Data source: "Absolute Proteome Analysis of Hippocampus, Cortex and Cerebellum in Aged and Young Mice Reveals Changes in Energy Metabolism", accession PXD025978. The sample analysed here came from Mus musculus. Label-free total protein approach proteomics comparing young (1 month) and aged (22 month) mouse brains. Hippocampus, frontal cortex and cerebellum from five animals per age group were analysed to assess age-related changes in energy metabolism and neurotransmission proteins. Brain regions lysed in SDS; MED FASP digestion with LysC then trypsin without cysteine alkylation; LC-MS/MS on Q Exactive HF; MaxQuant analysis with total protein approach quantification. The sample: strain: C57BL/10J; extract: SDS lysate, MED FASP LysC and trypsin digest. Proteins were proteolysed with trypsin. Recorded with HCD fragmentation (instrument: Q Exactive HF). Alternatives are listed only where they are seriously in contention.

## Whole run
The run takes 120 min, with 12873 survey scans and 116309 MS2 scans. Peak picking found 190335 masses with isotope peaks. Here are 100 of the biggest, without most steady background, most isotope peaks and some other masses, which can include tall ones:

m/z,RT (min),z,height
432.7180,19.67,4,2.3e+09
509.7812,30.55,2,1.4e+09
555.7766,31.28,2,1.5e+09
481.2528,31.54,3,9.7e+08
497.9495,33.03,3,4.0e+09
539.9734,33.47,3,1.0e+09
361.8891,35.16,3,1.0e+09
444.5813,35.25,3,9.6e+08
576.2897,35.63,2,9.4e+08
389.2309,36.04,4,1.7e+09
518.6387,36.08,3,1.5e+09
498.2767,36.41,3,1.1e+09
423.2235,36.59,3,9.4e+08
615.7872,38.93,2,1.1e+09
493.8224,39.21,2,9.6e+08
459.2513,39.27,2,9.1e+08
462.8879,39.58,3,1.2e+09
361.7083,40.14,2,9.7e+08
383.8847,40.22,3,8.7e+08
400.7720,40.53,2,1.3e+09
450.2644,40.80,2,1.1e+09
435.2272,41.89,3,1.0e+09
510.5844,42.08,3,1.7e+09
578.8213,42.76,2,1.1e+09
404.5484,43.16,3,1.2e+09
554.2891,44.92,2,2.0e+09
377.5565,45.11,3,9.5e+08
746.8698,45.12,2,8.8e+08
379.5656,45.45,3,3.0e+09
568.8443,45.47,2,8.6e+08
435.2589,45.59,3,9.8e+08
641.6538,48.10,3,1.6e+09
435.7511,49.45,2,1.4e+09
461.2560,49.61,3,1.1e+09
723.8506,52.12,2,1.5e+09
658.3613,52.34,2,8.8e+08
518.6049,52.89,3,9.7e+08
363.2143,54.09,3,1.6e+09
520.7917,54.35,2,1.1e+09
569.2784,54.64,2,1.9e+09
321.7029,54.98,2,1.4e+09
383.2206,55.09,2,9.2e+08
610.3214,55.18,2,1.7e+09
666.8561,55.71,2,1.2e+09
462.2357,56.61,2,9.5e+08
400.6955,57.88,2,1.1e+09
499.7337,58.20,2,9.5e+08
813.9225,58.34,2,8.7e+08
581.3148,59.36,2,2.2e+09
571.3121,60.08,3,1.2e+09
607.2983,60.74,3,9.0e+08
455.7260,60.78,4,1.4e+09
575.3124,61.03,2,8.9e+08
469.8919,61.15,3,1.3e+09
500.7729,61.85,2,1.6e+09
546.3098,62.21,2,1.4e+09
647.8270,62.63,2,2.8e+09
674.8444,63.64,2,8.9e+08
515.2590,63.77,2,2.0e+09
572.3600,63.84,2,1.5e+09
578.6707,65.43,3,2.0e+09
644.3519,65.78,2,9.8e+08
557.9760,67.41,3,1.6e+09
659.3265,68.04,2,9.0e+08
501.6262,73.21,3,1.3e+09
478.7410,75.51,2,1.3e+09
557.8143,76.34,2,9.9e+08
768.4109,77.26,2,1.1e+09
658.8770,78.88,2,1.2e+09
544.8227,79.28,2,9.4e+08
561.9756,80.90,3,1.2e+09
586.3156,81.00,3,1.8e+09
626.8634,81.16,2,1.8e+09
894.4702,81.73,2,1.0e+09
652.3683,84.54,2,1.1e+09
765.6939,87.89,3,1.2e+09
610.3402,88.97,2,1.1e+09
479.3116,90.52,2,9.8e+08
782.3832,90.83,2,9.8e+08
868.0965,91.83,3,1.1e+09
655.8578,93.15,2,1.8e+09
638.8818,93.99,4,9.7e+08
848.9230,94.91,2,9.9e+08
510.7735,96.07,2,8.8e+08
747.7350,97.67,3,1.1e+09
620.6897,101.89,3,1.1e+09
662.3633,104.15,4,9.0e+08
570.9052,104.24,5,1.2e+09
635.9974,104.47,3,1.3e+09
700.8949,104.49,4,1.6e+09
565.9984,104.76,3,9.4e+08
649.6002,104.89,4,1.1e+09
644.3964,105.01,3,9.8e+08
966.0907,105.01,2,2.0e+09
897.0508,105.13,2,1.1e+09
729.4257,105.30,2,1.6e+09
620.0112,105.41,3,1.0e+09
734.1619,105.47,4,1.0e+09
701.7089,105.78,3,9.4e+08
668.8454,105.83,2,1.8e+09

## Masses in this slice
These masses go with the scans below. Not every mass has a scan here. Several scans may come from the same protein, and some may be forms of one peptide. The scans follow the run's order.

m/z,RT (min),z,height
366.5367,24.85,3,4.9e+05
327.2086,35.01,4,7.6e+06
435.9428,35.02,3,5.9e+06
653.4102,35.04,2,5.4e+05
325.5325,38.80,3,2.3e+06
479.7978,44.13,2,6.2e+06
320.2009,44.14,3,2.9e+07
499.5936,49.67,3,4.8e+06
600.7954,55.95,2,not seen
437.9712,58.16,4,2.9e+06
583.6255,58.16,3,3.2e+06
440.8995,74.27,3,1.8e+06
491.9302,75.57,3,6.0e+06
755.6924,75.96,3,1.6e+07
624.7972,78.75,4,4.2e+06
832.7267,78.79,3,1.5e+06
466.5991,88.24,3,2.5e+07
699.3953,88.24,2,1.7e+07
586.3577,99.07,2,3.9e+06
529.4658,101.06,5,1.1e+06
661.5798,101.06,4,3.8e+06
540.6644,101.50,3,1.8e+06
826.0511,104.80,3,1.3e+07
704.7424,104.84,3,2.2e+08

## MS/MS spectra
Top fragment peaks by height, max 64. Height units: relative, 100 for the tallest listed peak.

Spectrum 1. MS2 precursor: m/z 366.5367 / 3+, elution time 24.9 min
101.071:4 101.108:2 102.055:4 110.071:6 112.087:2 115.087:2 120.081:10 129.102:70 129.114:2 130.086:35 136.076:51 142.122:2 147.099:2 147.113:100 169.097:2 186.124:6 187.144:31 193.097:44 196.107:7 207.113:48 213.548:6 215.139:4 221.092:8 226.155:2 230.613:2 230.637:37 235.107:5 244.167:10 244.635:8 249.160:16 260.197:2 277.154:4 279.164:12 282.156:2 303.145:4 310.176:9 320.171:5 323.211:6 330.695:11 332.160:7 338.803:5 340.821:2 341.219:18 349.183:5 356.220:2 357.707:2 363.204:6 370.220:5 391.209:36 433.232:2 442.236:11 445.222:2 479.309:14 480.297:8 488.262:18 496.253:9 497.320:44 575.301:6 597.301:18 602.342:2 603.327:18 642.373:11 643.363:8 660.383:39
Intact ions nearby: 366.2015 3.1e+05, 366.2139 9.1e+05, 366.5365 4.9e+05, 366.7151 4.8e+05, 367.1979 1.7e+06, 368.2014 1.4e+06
Leading candidate: TITGKTFSSR 90%
Marked peaks: {"101.108": "imm K", "112.087": "imm R-NH3", "120.081": "imm F", "129.114": "imm R", "187.144": "a2", "215.139": "b2", "332.160": "y3-NH3", "349.183": "y3", "363.204": "y6++", "433.232": "y8-H2O++", "442.236": "y8++", "496.253": "y4", "597.301": "y5"}

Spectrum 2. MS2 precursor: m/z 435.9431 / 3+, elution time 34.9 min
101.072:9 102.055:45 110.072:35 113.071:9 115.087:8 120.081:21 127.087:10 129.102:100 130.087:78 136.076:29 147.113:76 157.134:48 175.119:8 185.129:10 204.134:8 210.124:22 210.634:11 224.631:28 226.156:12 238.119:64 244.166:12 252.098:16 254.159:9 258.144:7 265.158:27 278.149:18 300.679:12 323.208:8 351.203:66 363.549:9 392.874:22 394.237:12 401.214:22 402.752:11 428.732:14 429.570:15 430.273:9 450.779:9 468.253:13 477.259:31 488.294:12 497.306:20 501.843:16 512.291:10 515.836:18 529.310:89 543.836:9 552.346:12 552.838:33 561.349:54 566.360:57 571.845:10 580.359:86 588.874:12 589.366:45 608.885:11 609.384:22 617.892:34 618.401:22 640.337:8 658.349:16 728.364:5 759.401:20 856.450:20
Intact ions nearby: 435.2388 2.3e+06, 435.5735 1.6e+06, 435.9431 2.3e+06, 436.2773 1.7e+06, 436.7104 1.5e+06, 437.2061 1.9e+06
Leading candidate: ALGRLHRLLEK 99%
Marked peaks: {"102.055": "imm E", "110.072": "imm H", "129.102": "y1-H2O", "130.087": "y1-NH3", "147.113": "y1", "157.134": "a2", "185.129": "b2", "258.144": "y2-H2O", "394.237": "b7-NH3++", "402.752": "b7++", "450.779": "b8-NH3++", "515.836": "b9++", "552.346": "y9-H2O++", "552.838": "y9-NH3++", "561.349": "y9++", "571.845": "b10-NH3++", "580.359": "b10++", "608.885": "y10-H2O++", "609.384": "y10-NH3++", "617.892": "y10++"}

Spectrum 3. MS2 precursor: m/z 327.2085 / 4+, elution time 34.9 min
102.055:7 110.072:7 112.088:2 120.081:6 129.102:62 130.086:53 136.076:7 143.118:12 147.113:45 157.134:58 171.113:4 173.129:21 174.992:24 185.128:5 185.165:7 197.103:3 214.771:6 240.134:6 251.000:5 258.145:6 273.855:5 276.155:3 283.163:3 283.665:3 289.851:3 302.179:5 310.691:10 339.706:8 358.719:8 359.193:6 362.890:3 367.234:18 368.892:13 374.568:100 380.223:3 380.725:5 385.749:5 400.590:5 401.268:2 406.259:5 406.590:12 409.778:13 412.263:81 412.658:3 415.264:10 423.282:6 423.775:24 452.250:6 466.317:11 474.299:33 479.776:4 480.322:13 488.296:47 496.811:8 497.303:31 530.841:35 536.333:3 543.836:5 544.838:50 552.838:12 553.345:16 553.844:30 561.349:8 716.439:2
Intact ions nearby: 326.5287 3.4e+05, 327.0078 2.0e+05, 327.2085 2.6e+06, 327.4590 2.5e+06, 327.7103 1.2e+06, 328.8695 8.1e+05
The same neutral mass as scan 2, in a different charge state and at about the same time. Shared peaks include scan 2's b2, y1 and y9++.
Leading candidate: ALGRLHRLLEK 90%
Marked peaks: {"102.055": "imm E", "110.072": "imm H", "112.088": "imm R-NH3", "129.102": "y1-H2O", "130.086": "y1-NH3", "147.113": "y1", "157.134": "a2", "185.128": "b2", "258.145": "y2-H2O", "276.155": "y2", "374.568": "y9+++", "412.263": "y10+++", "552.838": "y9-NH3++", "553.345": "y9-NH3++ iso1", "561.349": "y9++"}

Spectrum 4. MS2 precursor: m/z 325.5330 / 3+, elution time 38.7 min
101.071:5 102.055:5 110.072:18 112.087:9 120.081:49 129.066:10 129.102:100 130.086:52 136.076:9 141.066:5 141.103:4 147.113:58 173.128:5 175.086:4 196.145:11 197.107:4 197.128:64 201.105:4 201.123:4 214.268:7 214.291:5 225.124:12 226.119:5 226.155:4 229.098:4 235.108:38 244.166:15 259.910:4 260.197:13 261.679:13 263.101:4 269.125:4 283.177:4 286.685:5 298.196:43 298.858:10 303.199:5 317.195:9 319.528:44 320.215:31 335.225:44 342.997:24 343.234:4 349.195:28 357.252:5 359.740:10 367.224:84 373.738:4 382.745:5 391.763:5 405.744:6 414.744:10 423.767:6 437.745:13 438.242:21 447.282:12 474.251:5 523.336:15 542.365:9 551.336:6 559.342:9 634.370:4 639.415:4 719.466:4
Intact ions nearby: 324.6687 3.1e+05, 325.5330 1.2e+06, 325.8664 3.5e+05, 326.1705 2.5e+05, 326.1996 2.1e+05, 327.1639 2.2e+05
Leading candidate: QLGRIM(+15.99)LK 95%
Marked peaks: {"101.071": "a1", "112.087": "imm R-NH3", "129.102": "y1-H2O", "130.086": "y1-NH3", "147.113": "y1", "225.124": "b2-NH3", "260.197": "y2", "319.528": "precursor-H2O+++", "335.225": "y6-CH4SO++", "343.234": "y3-CH4SO", "349.195": "b6-H2O++", "367.224": "y6++", "391.763": "y7-CH4SO++", "414.744": "b7++", "423.767": "y7++", "438.242": "b4-NH3", "474.251": "GRIM(+15.99) internal", "551.336": "b5-NH3"}

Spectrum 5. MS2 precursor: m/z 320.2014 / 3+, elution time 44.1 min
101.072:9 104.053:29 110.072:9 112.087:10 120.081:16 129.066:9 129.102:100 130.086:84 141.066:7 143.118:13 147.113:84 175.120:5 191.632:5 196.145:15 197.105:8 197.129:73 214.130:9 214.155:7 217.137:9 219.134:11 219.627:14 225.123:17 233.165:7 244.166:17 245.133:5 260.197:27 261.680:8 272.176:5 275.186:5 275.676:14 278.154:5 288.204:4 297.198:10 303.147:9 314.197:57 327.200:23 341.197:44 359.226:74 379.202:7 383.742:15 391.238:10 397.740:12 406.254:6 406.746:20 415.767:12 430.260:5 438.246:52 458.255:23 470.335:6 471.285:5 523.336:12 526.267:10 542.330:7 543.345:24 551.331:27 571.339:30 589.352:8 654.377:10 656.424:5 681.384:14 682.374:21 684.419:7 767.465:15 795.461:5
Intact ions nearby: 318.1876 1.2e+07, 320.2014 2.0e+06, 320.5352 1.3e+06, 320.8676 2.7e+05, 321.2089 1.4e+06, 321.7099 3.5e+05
Compared with scan 4, the neutral mass is about 15.99 Da lighter. The peaks in common include scan 4's y1 and y2. Shifted by that mass, divided by the ion's charge: scan 4's b7++ to 406.746, y6++ to 359.226, y7++ to 415.767.
Leading candidate: QLGRIMLK 99%
Marked peaks: {"101.072": "a1", "104.053": "imm M", "112.087": "imm R-NH3", "129.102": "y1-H2O", "130.086": "y1-NH3", "147.113": "y1", "214.130": "GR internal", "214.155": "a2", "217.137": "IM-CO internal", "219.134": "b4-H2O++", "219.627": "b4-NH3++", "225.123": "b2-NH3", "245.133": "IM internal", "260.197": "y2", "275.676": "b5-H2O++", "314.197": "precursor-H2O+++", "341.197": "b6-H2O++", "359.226": "y6++", "391.238": "y3", "397.740": "b7-H2O++", "406.746": "b7++", "415.767": "y7++", "438.246": "b4-NH3", "458.255": "GRIM internal", "551.331": "b5-NH3", "681.384": "b6-H2O", "682.374": "b6-NH3", "795.461": "b7-NH3"}

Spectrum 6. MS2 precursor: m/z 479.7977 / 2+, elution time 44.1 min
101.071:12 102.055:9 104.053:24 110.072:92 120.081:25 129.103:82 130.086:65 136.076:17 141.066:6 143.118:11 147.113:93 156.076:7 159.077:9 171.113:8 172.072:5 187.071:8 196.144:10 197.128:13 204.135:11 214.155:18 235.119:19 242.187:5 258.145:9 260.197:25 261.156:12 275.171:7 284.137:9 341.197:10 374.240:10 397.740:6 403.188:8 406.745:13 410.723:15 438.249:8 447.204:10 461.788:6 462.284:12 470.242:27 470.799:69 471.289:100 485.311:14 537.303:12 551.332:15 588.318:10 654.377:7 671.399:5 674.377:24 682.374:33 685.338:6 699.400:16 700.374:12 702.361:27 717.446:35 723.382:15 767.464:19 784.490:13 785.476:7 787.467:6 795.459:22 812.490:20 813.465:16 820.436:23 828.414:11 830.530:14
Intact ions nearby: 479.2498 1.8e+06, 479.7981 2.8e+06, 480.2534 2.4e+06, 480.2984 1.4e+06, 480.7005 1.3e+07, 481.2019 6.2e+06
Same neutral mass as scan 5, in a different charge state and at about the same time. The peaks in common include that scan's b7++, y1 and y2.
Leading candidate: QLGRIMLK 99%
Marked peaks: {"101.071": "a1", "104.053": "imm M", "129.103": "y1-H2O", "130.086": "y1-NH3", "143.118": "LG-CO internal", "147.113": "y1", "171.113": "LG internal", "214.155": "a2", "242.187": "y2-H2O", "260.197": "y2", "341.197": "b6-H2O++", "397.740": "b7-H2O++", "406.745": "b7++", "438.249": "b4-NH3", "471.289": "precursor-NH3++", "551.332": "b5-NH3", "671.399": "a6", "682.374": "b6-NH3", "699.400": "b6", "717.446": "y6", "784.490": "a7", "795.459": "b7-NH3", "812.490": "b7", "830.530": "y7"}
Probably co-isolated: SGINCPIQK (2+), giving b3 258.145, y2 275.171, y4 485.311, y5 588.318, b7 685.338, y6 702.361

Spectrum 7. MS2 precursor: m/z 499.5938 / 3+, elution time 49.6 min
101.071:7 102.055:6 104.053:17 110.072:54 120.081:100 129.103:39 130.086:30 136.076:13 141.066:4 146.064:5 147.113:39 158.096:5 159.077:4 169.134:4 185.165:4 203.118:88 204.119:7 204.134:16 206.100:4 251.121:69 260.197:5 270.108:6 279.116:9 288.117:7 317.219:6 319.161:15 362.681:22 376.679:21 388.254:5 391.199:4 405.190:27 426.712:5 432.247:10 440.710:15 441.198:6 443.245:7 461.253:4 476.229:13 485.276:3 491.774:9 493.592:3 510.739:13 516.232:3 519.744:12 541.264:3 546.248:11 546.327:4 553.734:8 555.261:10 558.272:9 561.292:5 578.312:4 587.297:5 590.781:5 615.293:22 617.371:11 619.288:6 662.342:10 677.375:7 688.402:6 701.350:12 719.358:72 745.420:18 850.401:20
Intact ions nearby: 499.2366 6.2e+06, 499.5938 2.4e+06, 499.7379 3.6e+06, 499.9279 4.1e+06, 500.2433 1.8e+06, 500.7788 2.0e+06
Leading candidate: no peptide assigned

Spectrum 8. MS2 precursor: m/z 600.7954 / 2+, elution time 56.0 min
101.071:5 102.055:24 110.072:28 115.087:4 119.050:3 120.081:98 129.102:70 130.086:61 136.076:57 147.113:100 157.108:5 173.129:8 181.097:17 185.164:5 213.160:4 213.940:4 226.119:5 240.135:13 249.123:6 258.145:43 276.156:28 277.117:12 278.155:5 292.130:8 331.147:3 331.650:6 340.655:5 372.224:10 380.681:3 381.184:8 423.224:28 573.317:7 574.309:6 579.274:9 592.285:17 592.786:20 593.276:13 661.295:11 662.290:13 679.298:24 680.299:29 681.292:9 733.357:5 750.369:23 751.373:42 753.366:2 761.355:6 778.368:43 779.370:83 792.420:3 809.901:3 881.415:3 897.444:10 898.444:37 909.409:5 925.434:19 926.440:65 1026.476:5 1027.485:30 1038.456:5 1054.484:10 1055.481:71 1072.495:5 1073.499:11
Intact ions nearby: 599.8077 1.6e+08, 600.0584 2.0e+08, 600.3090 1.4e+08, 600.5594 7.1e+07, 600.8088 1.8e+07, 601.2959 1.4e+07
Leading candidate: RNCFASVFEK 90%
Marked peaks: {"102.055": "imm E", "120.081": "imm F", "129.102": "y1-H2O", "130.086": "y1-NH3", "147.113": "y1", "258.145": "y2-H2O", "276.156": "y2", "331.147": "b6-H2O++", "380.681": "b7-H2O++", "423.224": "y3", "592.285": "precursor-NH3++", "592.786": "precursor-NH3++ iso1", "661.295": "b6-H2O", "679.298": "b6", "750.369": "a7", "778.368": "b7", "897.444": "a8", "925.434": "b8", "1026.476": "y9-H2O", "1054.484": "b9"}

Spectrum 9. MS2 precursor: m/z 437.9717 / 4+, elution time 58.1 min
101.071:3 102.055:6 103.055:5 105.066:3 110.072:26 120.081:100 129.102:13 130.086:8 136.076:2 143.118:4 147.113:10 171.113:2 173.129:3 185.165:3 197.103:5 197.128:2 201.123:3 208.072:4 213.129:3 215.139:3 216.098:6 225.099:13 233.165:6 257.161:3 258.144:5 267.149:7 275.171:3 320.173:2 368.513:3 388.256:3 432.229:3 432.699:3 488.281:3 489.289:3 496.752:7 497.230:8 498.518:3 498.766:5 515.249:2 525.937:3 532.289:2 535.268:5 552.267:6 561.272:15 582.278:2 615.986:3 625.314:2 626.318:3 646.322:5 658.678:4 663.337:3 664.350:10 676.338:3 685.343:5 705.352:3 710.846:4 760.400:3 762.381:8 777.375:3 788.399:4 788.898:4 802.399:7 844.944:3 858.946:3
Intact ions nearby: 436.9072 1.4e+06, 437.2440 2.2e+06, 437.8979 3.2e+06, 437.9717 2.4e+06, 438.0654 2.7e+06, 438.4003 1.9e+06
Leading candidate: SQLEGLEESVRDRCK 99%
Marked peaks: {"101.071": "imm Q", "102.055": "imm E", "129.102": "y1-H2O", "130.086": "y1-NH3", "147.113": "y1", "216.098": "b2", "432.229": "y7++", "496.752": "y8++", "497.230": "b5-H2O", "515.249": "b5", "552.267": "y9-H2O++", "561.272": "y9++", "646.322": "y11++", "710.846": "y12++"}

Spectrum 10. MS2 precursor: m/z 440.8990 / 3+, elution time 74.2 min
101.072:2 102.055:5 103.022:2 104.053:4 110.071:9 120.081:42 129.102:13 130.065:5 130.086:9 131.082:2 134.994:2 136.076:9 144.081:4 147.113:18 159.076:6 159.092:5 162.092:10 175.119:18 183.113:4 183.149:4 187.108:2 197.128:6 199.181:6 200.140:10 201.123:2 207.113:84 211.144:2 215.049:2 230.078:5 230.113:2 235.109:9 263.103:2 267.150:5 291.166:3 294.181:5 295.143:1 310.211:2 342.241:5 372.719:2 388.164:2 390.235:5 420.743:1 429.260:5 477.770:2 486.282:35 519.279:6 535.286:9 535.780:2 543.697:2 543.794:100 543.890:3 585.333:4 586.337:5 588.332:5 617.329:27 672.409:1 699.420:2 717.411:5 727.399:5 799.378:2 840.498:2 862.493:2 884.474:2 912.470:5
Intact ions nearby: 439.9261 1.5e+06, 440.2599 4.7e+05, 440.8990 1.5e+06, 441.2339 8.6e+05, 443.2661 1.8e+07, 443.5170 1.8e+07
Leading candidate: SFDNIRNWIR 99%
Marked peaks: {"120.081": "imm F", "159.092": "imm W", "175.119": "y1", "207.113": "a2", "230.078": "DN internal", "235.109": "b2", "263.103": "FD internal", "372.719": "y5++", "420.743": "y6-NH3++", "429.260": "y6++", "477.770": "y7-NH3++", "486.282": "y7++", "535.286": "y8-NH3++", "543.794": "y8++", "588.332": "y4", "617.329": "y9++", "727.399": "y5-NH3"}

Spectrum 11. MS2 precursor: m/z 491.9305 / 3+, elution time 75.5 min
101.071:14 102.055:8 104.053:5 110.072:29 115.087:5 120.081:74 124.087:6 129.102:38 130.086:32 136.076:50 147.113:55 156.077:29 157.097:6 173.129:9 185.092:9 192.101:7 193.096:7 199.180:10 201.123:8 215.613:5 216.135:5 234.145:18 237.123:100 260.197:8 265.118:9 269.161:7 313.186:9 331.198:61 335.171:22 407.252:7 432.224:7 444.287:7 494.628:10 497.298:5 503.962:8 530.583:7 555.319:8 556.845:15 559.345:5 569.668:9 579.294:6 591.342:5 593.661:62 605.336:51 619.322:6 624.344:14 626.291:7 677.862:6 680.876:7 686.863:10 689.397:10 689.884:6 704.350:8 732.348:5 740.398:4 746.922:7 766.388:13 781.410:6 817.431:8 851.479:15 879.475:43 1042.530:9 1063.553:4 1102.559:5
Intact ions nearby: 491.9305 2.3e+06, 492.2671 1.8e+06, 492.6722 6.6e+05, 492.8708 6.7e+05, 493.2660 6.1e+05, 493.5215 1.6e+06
Leading candidate: TYTDRVFFLPSK 99%
Marked peaks: {"120.081": "imm F", "129.102": "y1-H2O", "130.086": "y1-NH3", "136.076": "imm Y", "147.113": "y1", "157.097": "y3-H2O++", "185.092": "PS internal", "216.135": "y2-H2O", "234.145": "y2", "237.123": "a2", "265.118": "b2", "313.186": "y3-H2O", "331.198": "y3", "444.287": "y4", "497.298": "y8++", "605.336": "y10++", "677.862": "y11-H2O++", "686.863": "y11++"}

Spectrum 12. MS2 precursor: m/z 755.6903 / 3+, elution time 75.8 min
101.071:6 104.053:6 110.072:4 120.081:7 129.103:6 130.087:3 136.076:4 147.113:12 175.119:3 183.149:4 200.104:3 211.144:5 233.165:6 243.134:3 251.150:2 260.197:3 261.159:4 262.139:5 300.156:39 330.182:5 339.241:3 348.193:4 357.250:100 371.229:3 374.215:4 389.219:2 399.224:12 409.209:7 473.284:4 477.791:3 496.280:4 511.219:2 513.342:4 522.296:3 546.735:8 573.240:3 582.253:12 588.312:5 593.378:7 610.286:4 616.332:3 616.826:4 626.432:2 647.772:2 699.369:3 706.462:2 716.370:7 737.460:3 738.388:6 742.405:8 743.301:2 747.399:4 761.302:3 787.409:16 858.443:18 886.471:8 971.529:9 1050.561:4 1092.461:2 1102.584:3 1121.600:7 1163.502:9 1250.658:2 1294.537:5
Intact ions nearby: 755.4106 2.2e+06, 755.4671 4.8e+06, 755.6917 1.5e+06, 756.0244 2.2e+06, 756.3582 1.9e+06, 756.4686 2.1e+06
Leading candidate: ADRDESSPYAAMLAAQDVAQR 99%
Marked peaks: {"101.071": "imm Q", "104.053": "imm M", "136.076": "imm Y", "175.119": "y1", "374.215": "y3", "473.284": "y4", "511.219": "b9++", "546.735": "b10++", "573.240": "b11-H2O++", "582.253": "b11++", "588.312": "y5", "647.772": "b12++", "716.370": "y6", "743.301": "b7-H2O", "761.302": "b7", "787.409": "y7", "858.443": "y8", "971.529": "y9", "1092.461": "b10", "1102.584": "y10", "1163.502": "b11", "1294.537": "b12"}
Probably co-isolated: LFQADNDLPVHLK (2+), giving y1 147.113, y2 260.197, b2 261.159, b3 389.219, y5 593.378, y6 706.462, y9 1050.561, y10 1121.600

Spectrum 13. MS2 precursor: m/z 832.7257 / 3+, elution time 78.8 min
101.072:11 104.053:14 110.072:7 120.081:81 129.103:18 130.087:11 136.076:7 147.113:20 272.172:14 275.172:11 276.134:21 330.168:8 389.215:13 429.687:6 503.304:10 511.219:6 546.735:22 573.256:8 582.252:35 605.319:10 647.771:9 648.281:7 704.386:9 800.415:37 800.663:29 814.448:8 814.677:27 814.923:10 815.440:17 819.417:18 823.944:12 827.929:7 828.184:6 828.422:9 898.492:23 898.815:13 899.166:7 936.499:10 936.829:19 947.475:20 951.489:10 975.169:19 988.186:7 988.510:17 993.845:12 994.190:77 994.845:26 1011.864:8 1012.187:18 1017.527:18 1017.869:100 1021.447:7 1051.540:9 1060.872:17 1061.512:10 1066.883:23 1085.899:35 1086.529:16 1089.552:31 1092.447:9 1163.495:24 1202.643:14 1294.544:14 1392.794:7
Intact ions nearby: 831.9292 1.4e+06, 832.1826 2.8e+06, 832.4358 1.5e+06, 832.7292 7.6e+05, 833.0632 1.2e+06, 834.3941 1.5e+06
Against scan 12, the neutral mass is about 231.11 Da heavier. The peaks in common include that scan's b9++, b10, b10++, b11, b11++, b12 and b12++. Shifted by that mass: scan 12's y3 to 605.319 (y5 here), y4 to 704.386 (y6 here), y5 to 819.417 (y7 here), y6 to 947.475 (y8 here), y8 to 1089.552 (y10 here).
Leading candidate: ADRDESSPYAAMLAAQDVAQRCK 99%
Marked peaks: {"101.072": "imm Q", "104.053": "imm M", "129.103": "y1-H2O", "130.087": "y1-NH3", "136.076": "imm Y", "147.113": "y1", "429.687": "b8++", "511.219": "b9++", "546.735": "b10++", "573.256": "b11-H2O++", "582.252": "b11++", "605.319": "y5", "647.771": "b12++", "704.386": "y6", "819.417": "y7", "947.475": "y8", "1089.552": "y10", "1092.447": "b10", "1163.495": "b11", "1202.643": "y11", "1294.544": "b12"}

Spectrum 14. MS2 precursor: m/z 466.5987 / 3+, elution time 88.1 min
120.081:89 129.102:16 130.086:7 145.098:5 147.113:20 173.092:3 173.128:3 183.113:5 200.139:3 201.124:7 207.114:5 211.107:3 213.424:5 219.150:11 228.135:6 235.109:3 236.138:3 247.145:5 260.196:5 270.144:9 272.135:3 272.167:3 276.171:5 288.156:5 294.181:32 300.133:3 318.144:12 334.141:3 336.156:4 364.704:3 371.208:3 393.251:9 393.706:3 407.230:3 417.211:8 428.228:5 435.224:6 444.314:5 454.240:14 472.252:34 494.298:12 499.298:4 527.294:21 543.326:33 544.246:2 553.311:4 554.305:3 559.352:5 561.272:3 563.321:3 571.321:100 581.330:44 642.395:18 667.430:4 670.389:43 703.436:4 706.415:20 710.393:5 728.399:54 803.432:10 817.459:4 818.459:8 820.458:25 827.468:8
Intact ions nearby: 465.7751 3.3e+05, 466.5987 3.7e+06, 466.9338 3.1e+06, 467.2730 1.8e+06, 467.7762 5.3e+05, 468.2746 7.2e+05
Leading candidate: DRVTVVFSTVFK 99%
Marked peaks: {"120.081": "imm F", "129.102": "y1-H2O", "130.086": "y1-NH3", "147.113": "y1", "173.128": "VT-CO internal", "183.113": "VT-H2O internal", "201.124": "VT internal", "207.114": "FS-CO internal", "219.150": "VF-CO internal", "235.109": "FS internal", "247.145": "VF internal", "270.144": "STV-H2O internal", "272.135": "b2", "276.171": "y2-H2O", "288.156": "STV internal", "294.181": "y2", "318.144": "FST-H2O internal", "336.156": "FST internal", "364.704": "y6++", "371.208": "b3", "393.251": "y3", "435.224": "VFST internal", "454.240": "b4-H2O", "472.252": "b4", "494.298": "y4", "543.326": "a5", "553.311": "b5-H2O", "563.321": "y5-H2O", "571.321": "b5", "581.330": "y5", "642.395": "a6", "670.389": "b6", "710.393": "y6-H2O", "728.399": "y6", "817.459": "b7", "827.468": "y7"}

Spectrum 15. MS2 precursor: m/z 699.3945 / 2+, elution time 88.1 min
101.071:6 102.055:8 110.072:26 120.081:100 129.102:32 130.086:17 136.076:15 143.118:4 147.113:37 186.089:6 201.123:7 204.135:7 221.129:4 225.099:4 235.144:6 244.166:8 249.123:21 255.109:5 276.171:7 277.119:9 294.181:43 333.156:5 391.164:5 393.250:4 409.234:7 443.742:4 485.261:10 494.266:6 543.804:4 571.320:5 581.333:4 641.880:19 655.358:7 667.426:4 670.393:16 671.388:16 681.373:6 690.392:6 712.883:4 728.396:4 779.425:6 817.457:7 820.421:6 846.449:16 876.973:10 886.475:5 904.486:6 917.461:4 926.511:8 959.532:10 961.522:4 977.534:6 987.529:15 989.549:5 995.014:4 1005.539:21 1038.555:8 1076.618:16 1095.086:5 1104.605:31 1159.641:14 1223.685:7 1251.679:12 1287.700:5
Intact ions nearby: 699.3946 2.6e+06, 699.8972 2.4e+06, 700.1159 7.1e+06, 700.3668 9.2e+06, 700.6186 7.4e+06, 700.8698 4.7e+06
The same neutral mass as scan 14, in a different charge state and at about the same time. The peaks in common include scan 14's b5, b6, b7, y1, y2, y3, y5 and y6.
Leading candidate: DRVTVVFSTVFK 99%
Marked peaks: {"120.081": "imm F", "129.102": "y1-H2O", "130.086": "y1-NH3", "147.113": "y1", "201.123": "VT internal", "255.109": "b2-NH3", "276.171": "y2-H2O", "294.181": "y2", "393.250": "y3", "409.234": "b7++", "443.742": "b8-H2O++", "494.266": "b9-H2O++", "543.804": "b10-H2O++", "571.320": "b5", "581.333": "y5", "641.880": "y11++", "670.393": "b6", "690.392": "precursor-H2O++", "728.396": "y6", "817.457": "b7", "886.475": "b8-H2O", "904.486": "b8", "987.529": "b9-H2O", "1005.539": "b9", "1104.605": "b10", "1223.685": "a11", "1251.679": "b11"}
Probably co-isolated: FENAFLSHVISQHQSLLGNIRSDGK (4+), giving y2 204.135, b2 277.119, b3 391.164, y8 846.449, y9 959.532, y11 1159.641, y12 1287.700

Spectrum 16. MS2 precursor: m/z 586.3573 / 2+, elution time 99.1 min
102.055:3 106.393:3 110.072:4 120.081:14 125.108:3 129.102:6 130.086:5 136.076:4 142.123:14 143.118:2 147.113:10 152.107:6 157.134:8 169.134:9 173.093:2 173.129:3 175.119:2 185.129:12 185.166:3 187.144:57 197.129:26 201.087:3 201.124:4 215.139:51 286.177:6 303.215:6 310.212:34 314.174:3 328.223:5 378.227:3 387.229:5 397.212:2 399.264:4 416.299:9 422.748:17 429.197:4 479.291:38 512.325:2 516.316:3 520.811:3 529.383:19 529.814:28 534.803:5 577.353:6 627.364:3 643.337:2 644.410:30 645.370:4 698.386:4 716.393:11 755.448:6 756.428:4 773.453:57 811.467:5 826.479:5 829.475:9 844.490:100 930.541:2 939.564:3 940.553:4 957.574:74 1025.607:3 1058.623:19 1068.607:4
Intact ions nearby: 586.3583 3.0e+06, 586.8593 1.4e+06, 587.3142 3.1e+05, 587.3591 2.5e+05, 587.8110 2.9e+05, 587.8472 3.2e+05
Leading candidate: LTLDLAELRK 95%
Marked peaks: {"102.055": "imm E", "129.102": "y1-H2O", "130.086": "y1-NH3", "147.113": "y1", "157.134": "LA-CO internal", "173.093": "AE-CO internal", "185.129": "LA internal", "187.144": "a2", "197.129": "b2-H2O", "201.087": "AE internal", "215.139": "b2", "303.215": "y2", "310.212": "b3-H2O", "328.223": "b3", "416.299": "y3", "422.748": "y7++", "429.197": "DLAE internal", "479.291": "y8++", "520.811": "y9-H2O++", "529.814": "y9++", "577.353": "precursor-H2O++", "826.479": "y7-H2O", "844.490": "y7", "939.564": "y8-H2O", "940.553": "y8-NH3", "957.574": "y8", "1025.607": "b9", "1058.623": "y9"}

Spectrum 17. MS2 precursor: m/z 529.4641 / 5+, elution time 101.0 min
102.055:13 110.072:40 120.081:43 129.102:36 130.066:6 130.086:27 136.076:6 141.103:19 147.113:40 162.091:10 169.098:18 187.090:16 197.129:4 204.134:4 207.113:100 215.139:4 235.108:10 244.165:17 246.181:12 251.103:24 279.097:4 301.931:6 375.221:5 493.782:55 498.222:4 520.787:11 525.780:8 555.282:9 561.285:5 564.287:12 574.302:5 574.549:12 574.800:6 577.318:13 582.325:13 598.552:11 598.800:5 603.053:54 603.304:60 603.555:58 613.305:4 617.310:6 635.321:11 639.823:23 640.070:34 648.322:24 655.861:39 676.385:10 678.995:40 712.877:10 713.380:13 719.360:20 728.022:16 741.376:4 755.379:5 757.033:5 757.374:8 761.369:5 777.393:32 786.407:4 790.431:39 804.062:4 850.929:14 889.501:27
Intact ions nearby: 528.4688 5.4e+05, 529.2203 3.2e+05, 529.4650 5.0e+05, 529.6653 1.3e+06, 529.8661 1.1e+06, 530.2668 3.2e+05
Leading candidate: SFDNIRNWIRNIEEHASADVEK 90%
Marked peaks: {"102.055": "imm E", "110.072": "imm H", "120.081": "imm F", "129.102": "y1-H2O", "130.066": "y2-NH3++", "130.086": "y1-NH3", "147.113": "y1", "207.113": "a2", "235.108": "b2", "375.221": "y3", "561.285": "y5", "648.322": "y6", "719.360": "y7", "757.033": "b19+++"}

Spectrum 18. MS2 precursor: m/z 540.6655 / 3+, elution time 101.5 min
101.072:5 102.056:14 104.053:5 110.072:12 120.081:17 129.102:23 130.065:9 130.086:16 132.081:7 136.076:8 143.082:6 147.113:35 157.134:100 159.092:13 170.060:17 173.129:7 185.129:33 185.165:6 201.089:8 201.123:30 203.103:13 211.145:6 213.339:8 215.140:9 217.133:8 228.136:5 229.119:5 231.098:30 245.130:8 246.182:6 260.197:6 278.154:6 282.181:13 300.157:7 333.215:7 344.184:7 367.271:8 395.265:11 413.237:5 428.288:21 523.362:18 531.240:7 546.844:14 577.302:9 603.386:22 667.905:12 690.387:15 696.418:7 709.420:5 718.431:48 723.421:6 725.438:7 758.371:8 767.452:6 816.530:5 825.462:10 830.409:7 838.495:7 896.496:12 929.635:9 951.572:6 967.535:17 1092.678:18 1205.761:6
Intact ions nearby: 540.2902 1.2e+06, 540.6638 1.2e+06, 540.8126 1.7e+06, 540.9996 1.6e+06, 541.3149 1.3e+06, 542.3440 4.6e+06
Leading candidate: AITEIYLTRLLSVK 99%
Marked peaks: {"102.056": "imm E", "129.102": "y1-H2O", "130.086": "y1-NH3", "136.076": "imm Y", "147.113": "y1", "157.134": "a2", "173.129": "LS-CO internal", "185.129": "b2", "201.123": "LS internal", "203.103": "TE-CO internal", "215.140": "y4-NH3++", "231.098": "TE internal", "246.182": "y2", "333.215": "y3", "344.184": "ITE internal", "428.288": "y4-H2O", "546.844": "y9++", "603.386": "y10++", "667.905": "y11++", "709.420": "y12-H2O++", "718.431": "y12++", "816.530": "y7", "1092.678": "y9", "1205.761": "y10"}
Probably co-isolated: HM(+15.99)VFLGGAVLADIMK (3+), giving y2 278.154, b4 531.240, y5 577.302, y6 690.387, b7 758.371

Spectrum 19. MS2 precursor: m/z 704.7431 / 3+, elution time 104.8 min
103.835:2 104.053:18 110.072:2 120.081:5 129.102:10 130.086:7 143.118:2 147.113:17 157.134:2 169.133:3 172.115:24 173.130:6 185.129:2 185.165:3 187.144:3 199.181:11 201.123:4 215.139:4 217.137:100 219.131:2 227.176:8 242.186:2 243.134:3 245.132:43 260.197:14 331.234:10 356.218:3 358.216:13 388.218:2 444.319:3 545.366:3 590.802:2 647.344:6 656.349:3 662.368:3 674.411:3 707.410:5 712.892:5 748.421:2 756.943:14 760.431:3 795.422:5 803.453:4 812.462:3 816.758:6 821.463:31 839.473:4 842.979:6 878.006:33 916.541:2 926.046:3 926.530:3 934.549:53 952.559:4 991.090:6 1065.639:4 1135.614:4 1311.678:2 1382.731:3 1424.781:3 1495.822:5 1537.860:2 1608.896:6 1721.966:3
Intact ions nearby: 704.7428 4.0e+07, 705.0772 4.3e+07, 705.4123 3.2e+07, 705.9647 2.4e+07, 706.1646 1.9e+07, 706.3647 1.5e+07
Leading candidate: MILLEVNNRIIEETLALK 99%
Marked peaks: {"104.053": "imm M", "129.102": "y1-H2O", "130.086": "y1-NH3", "147.113": "y1", "157.134": "LA-CO internal", "185.129": "LA internal", "187.144": "TL-CO internal", "199.181": "IL-CO internal", "215.139": "TL internal", "217.137": "a2", "227.176": "IL internal", "242.186": "y2-H2O", "243.134": "LE internal", "245.132": "b2", "260.197": "y2", "331.234": "y3", "356.218": "LLE internal", "358.216": "b3", "444.319": "y4", "545.366": "y5", "674.411": "y6", "707.410": "y12++", "756.943": "y13++", "803.453": "y7", "812.462": "y14-H2O++", "821.463": "y14++", "878.006": "y15++", "916.541": "y8", "934.549": "y16++", "991.090": "y17++"}

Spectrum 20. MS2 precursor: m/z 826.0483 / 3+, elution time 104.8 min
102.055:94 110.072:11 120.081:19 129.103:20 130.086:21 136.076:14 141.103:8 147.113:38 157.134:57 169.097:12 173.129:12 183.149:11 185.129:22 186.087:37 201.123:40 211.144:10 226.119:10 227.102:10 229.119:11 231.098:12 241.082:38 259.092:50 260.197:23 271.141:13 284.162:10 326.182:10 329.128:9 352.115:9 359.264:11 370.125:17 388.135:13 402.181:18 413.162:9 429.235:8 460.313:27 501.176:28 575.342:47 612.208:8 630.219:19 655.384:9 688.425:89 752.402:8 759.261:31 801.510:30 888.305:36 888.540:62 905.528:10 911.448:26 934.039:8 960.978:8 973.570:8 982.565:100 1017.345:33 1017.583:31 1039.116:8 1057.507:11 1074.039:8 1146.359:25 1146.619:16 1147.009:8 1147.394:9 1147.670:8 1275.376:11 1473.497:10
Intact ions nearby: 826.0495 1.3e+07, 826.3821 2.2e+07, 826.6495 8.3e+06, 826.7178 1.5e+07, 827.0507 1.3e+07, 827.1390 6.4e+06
Leading candidate: AIPAGCGDEEEEEEESILDTVLK 99%
Marked peaks: {"102.055": "imm E", "129.103": "y1-H2O", "130.086": "y1-NH3", "147.113": "y1", "157.134": "a2", "185.129": "b2", "226.119": "PAG internal", "260.197": "y2", "329.128": "PAGC internal", "359.264": "y3", "370.125": "EEE-H2O internal", "388.135": "EEE internal", "429.235": "SILD internal", "460.313": "y4", "501.176": "PAGCGD internal", "575.342": "y5", "688.425": "y6", "801.510": "y7", "888.540": "y8", "1017.583": "y9", "1146.619": "y10"}

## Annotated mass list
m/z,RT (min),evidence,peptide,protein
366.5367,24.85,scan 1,TITGKTFSSR,Arpc2
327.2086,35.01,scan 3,ALGRLHRLLEK,Slc17a7
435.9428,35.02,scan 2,ALGRLHRLLEK,Slc17a7
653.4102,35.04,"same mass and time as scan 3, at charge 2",ALGRLHRLLEK,Slc17a7
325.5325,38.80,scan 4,QLGRIM(+15.99)LK,Snrpe
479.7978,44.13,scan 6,QLGRIMLK,Snrpe
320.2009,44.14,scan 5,QLGRIMLK,Snrpe
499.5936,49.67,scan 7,unknown,-
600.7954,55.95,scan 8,RNCFASVFEK,Arpc2
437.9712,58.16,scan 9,SQLEGLEESVRDRCK,Plxnb2
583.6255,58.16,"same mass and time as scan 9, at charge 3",SQLEGLEESVRDRCK,Plxnb2
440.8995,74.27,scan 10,SFDNIRNWIR,Rab8a
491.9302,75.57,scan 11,TYTDRVFFLPSK,Plxnb2
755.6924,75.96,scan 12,ADRDESSPYAAMLAAQDVAQR,Rps14
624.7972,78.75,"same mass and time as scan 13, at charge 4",ADRDESSPYAAMLAAQDVAQRCK,Rps14
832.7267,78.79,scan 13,ADRDESSPYAAMLAAQDVAQRCK,Rps14
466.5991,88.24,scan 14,DRVTVVFSTVFK,Arpc2
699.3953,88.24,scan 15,DRVTVVFSTVFK,Arpc2
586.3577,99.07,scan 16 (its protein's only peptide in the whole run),LTLDLAELRK,Cntln (rests on one peptide)
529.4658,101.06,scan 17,SFDNIRNWIRNIEEHASADVEK,Rab8a
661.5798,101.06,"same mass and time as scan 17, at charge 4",SFDNIRNWIRNIEEHASADVEK,Rab8a
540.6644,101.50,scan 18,AITEIYLTRLLSVK,Plxnb2
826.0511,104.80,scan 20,AIPAGCGDEEEEEEESILDTVLK,Cplx2
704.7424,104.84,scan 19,MILLEVNNRIIEETLALK,Arpc2

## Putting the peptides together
- Scans 1, 8, 14, 15 and 19: 4 peptides of Actin-related protein 2/3 complex subunit 2 (Arpc2, Q9CVB6). These scans cover residues 1-18, 118-127, 159-170 and 291-300 of its 300 residues.
- Scans 9, 11 and 18: 3 peptides of Plexin-B2 (Plxnb2, B2RXS4). These scans cover residues 1240-1254, 1283-1294 and 1620-1633 of its 1842 residues.
- Scans 10 and 17: 2 peptides of Ras-related protein Rab-8A (Rab8a, P55258). These scans cover residues 95-116 of its 207 residues.
- Scans 12 and 13: 2 peptides of Small ribosomal subunit protein uS11 (Rps14, P62264). These scans cover residues 64-86 of its 151 residues.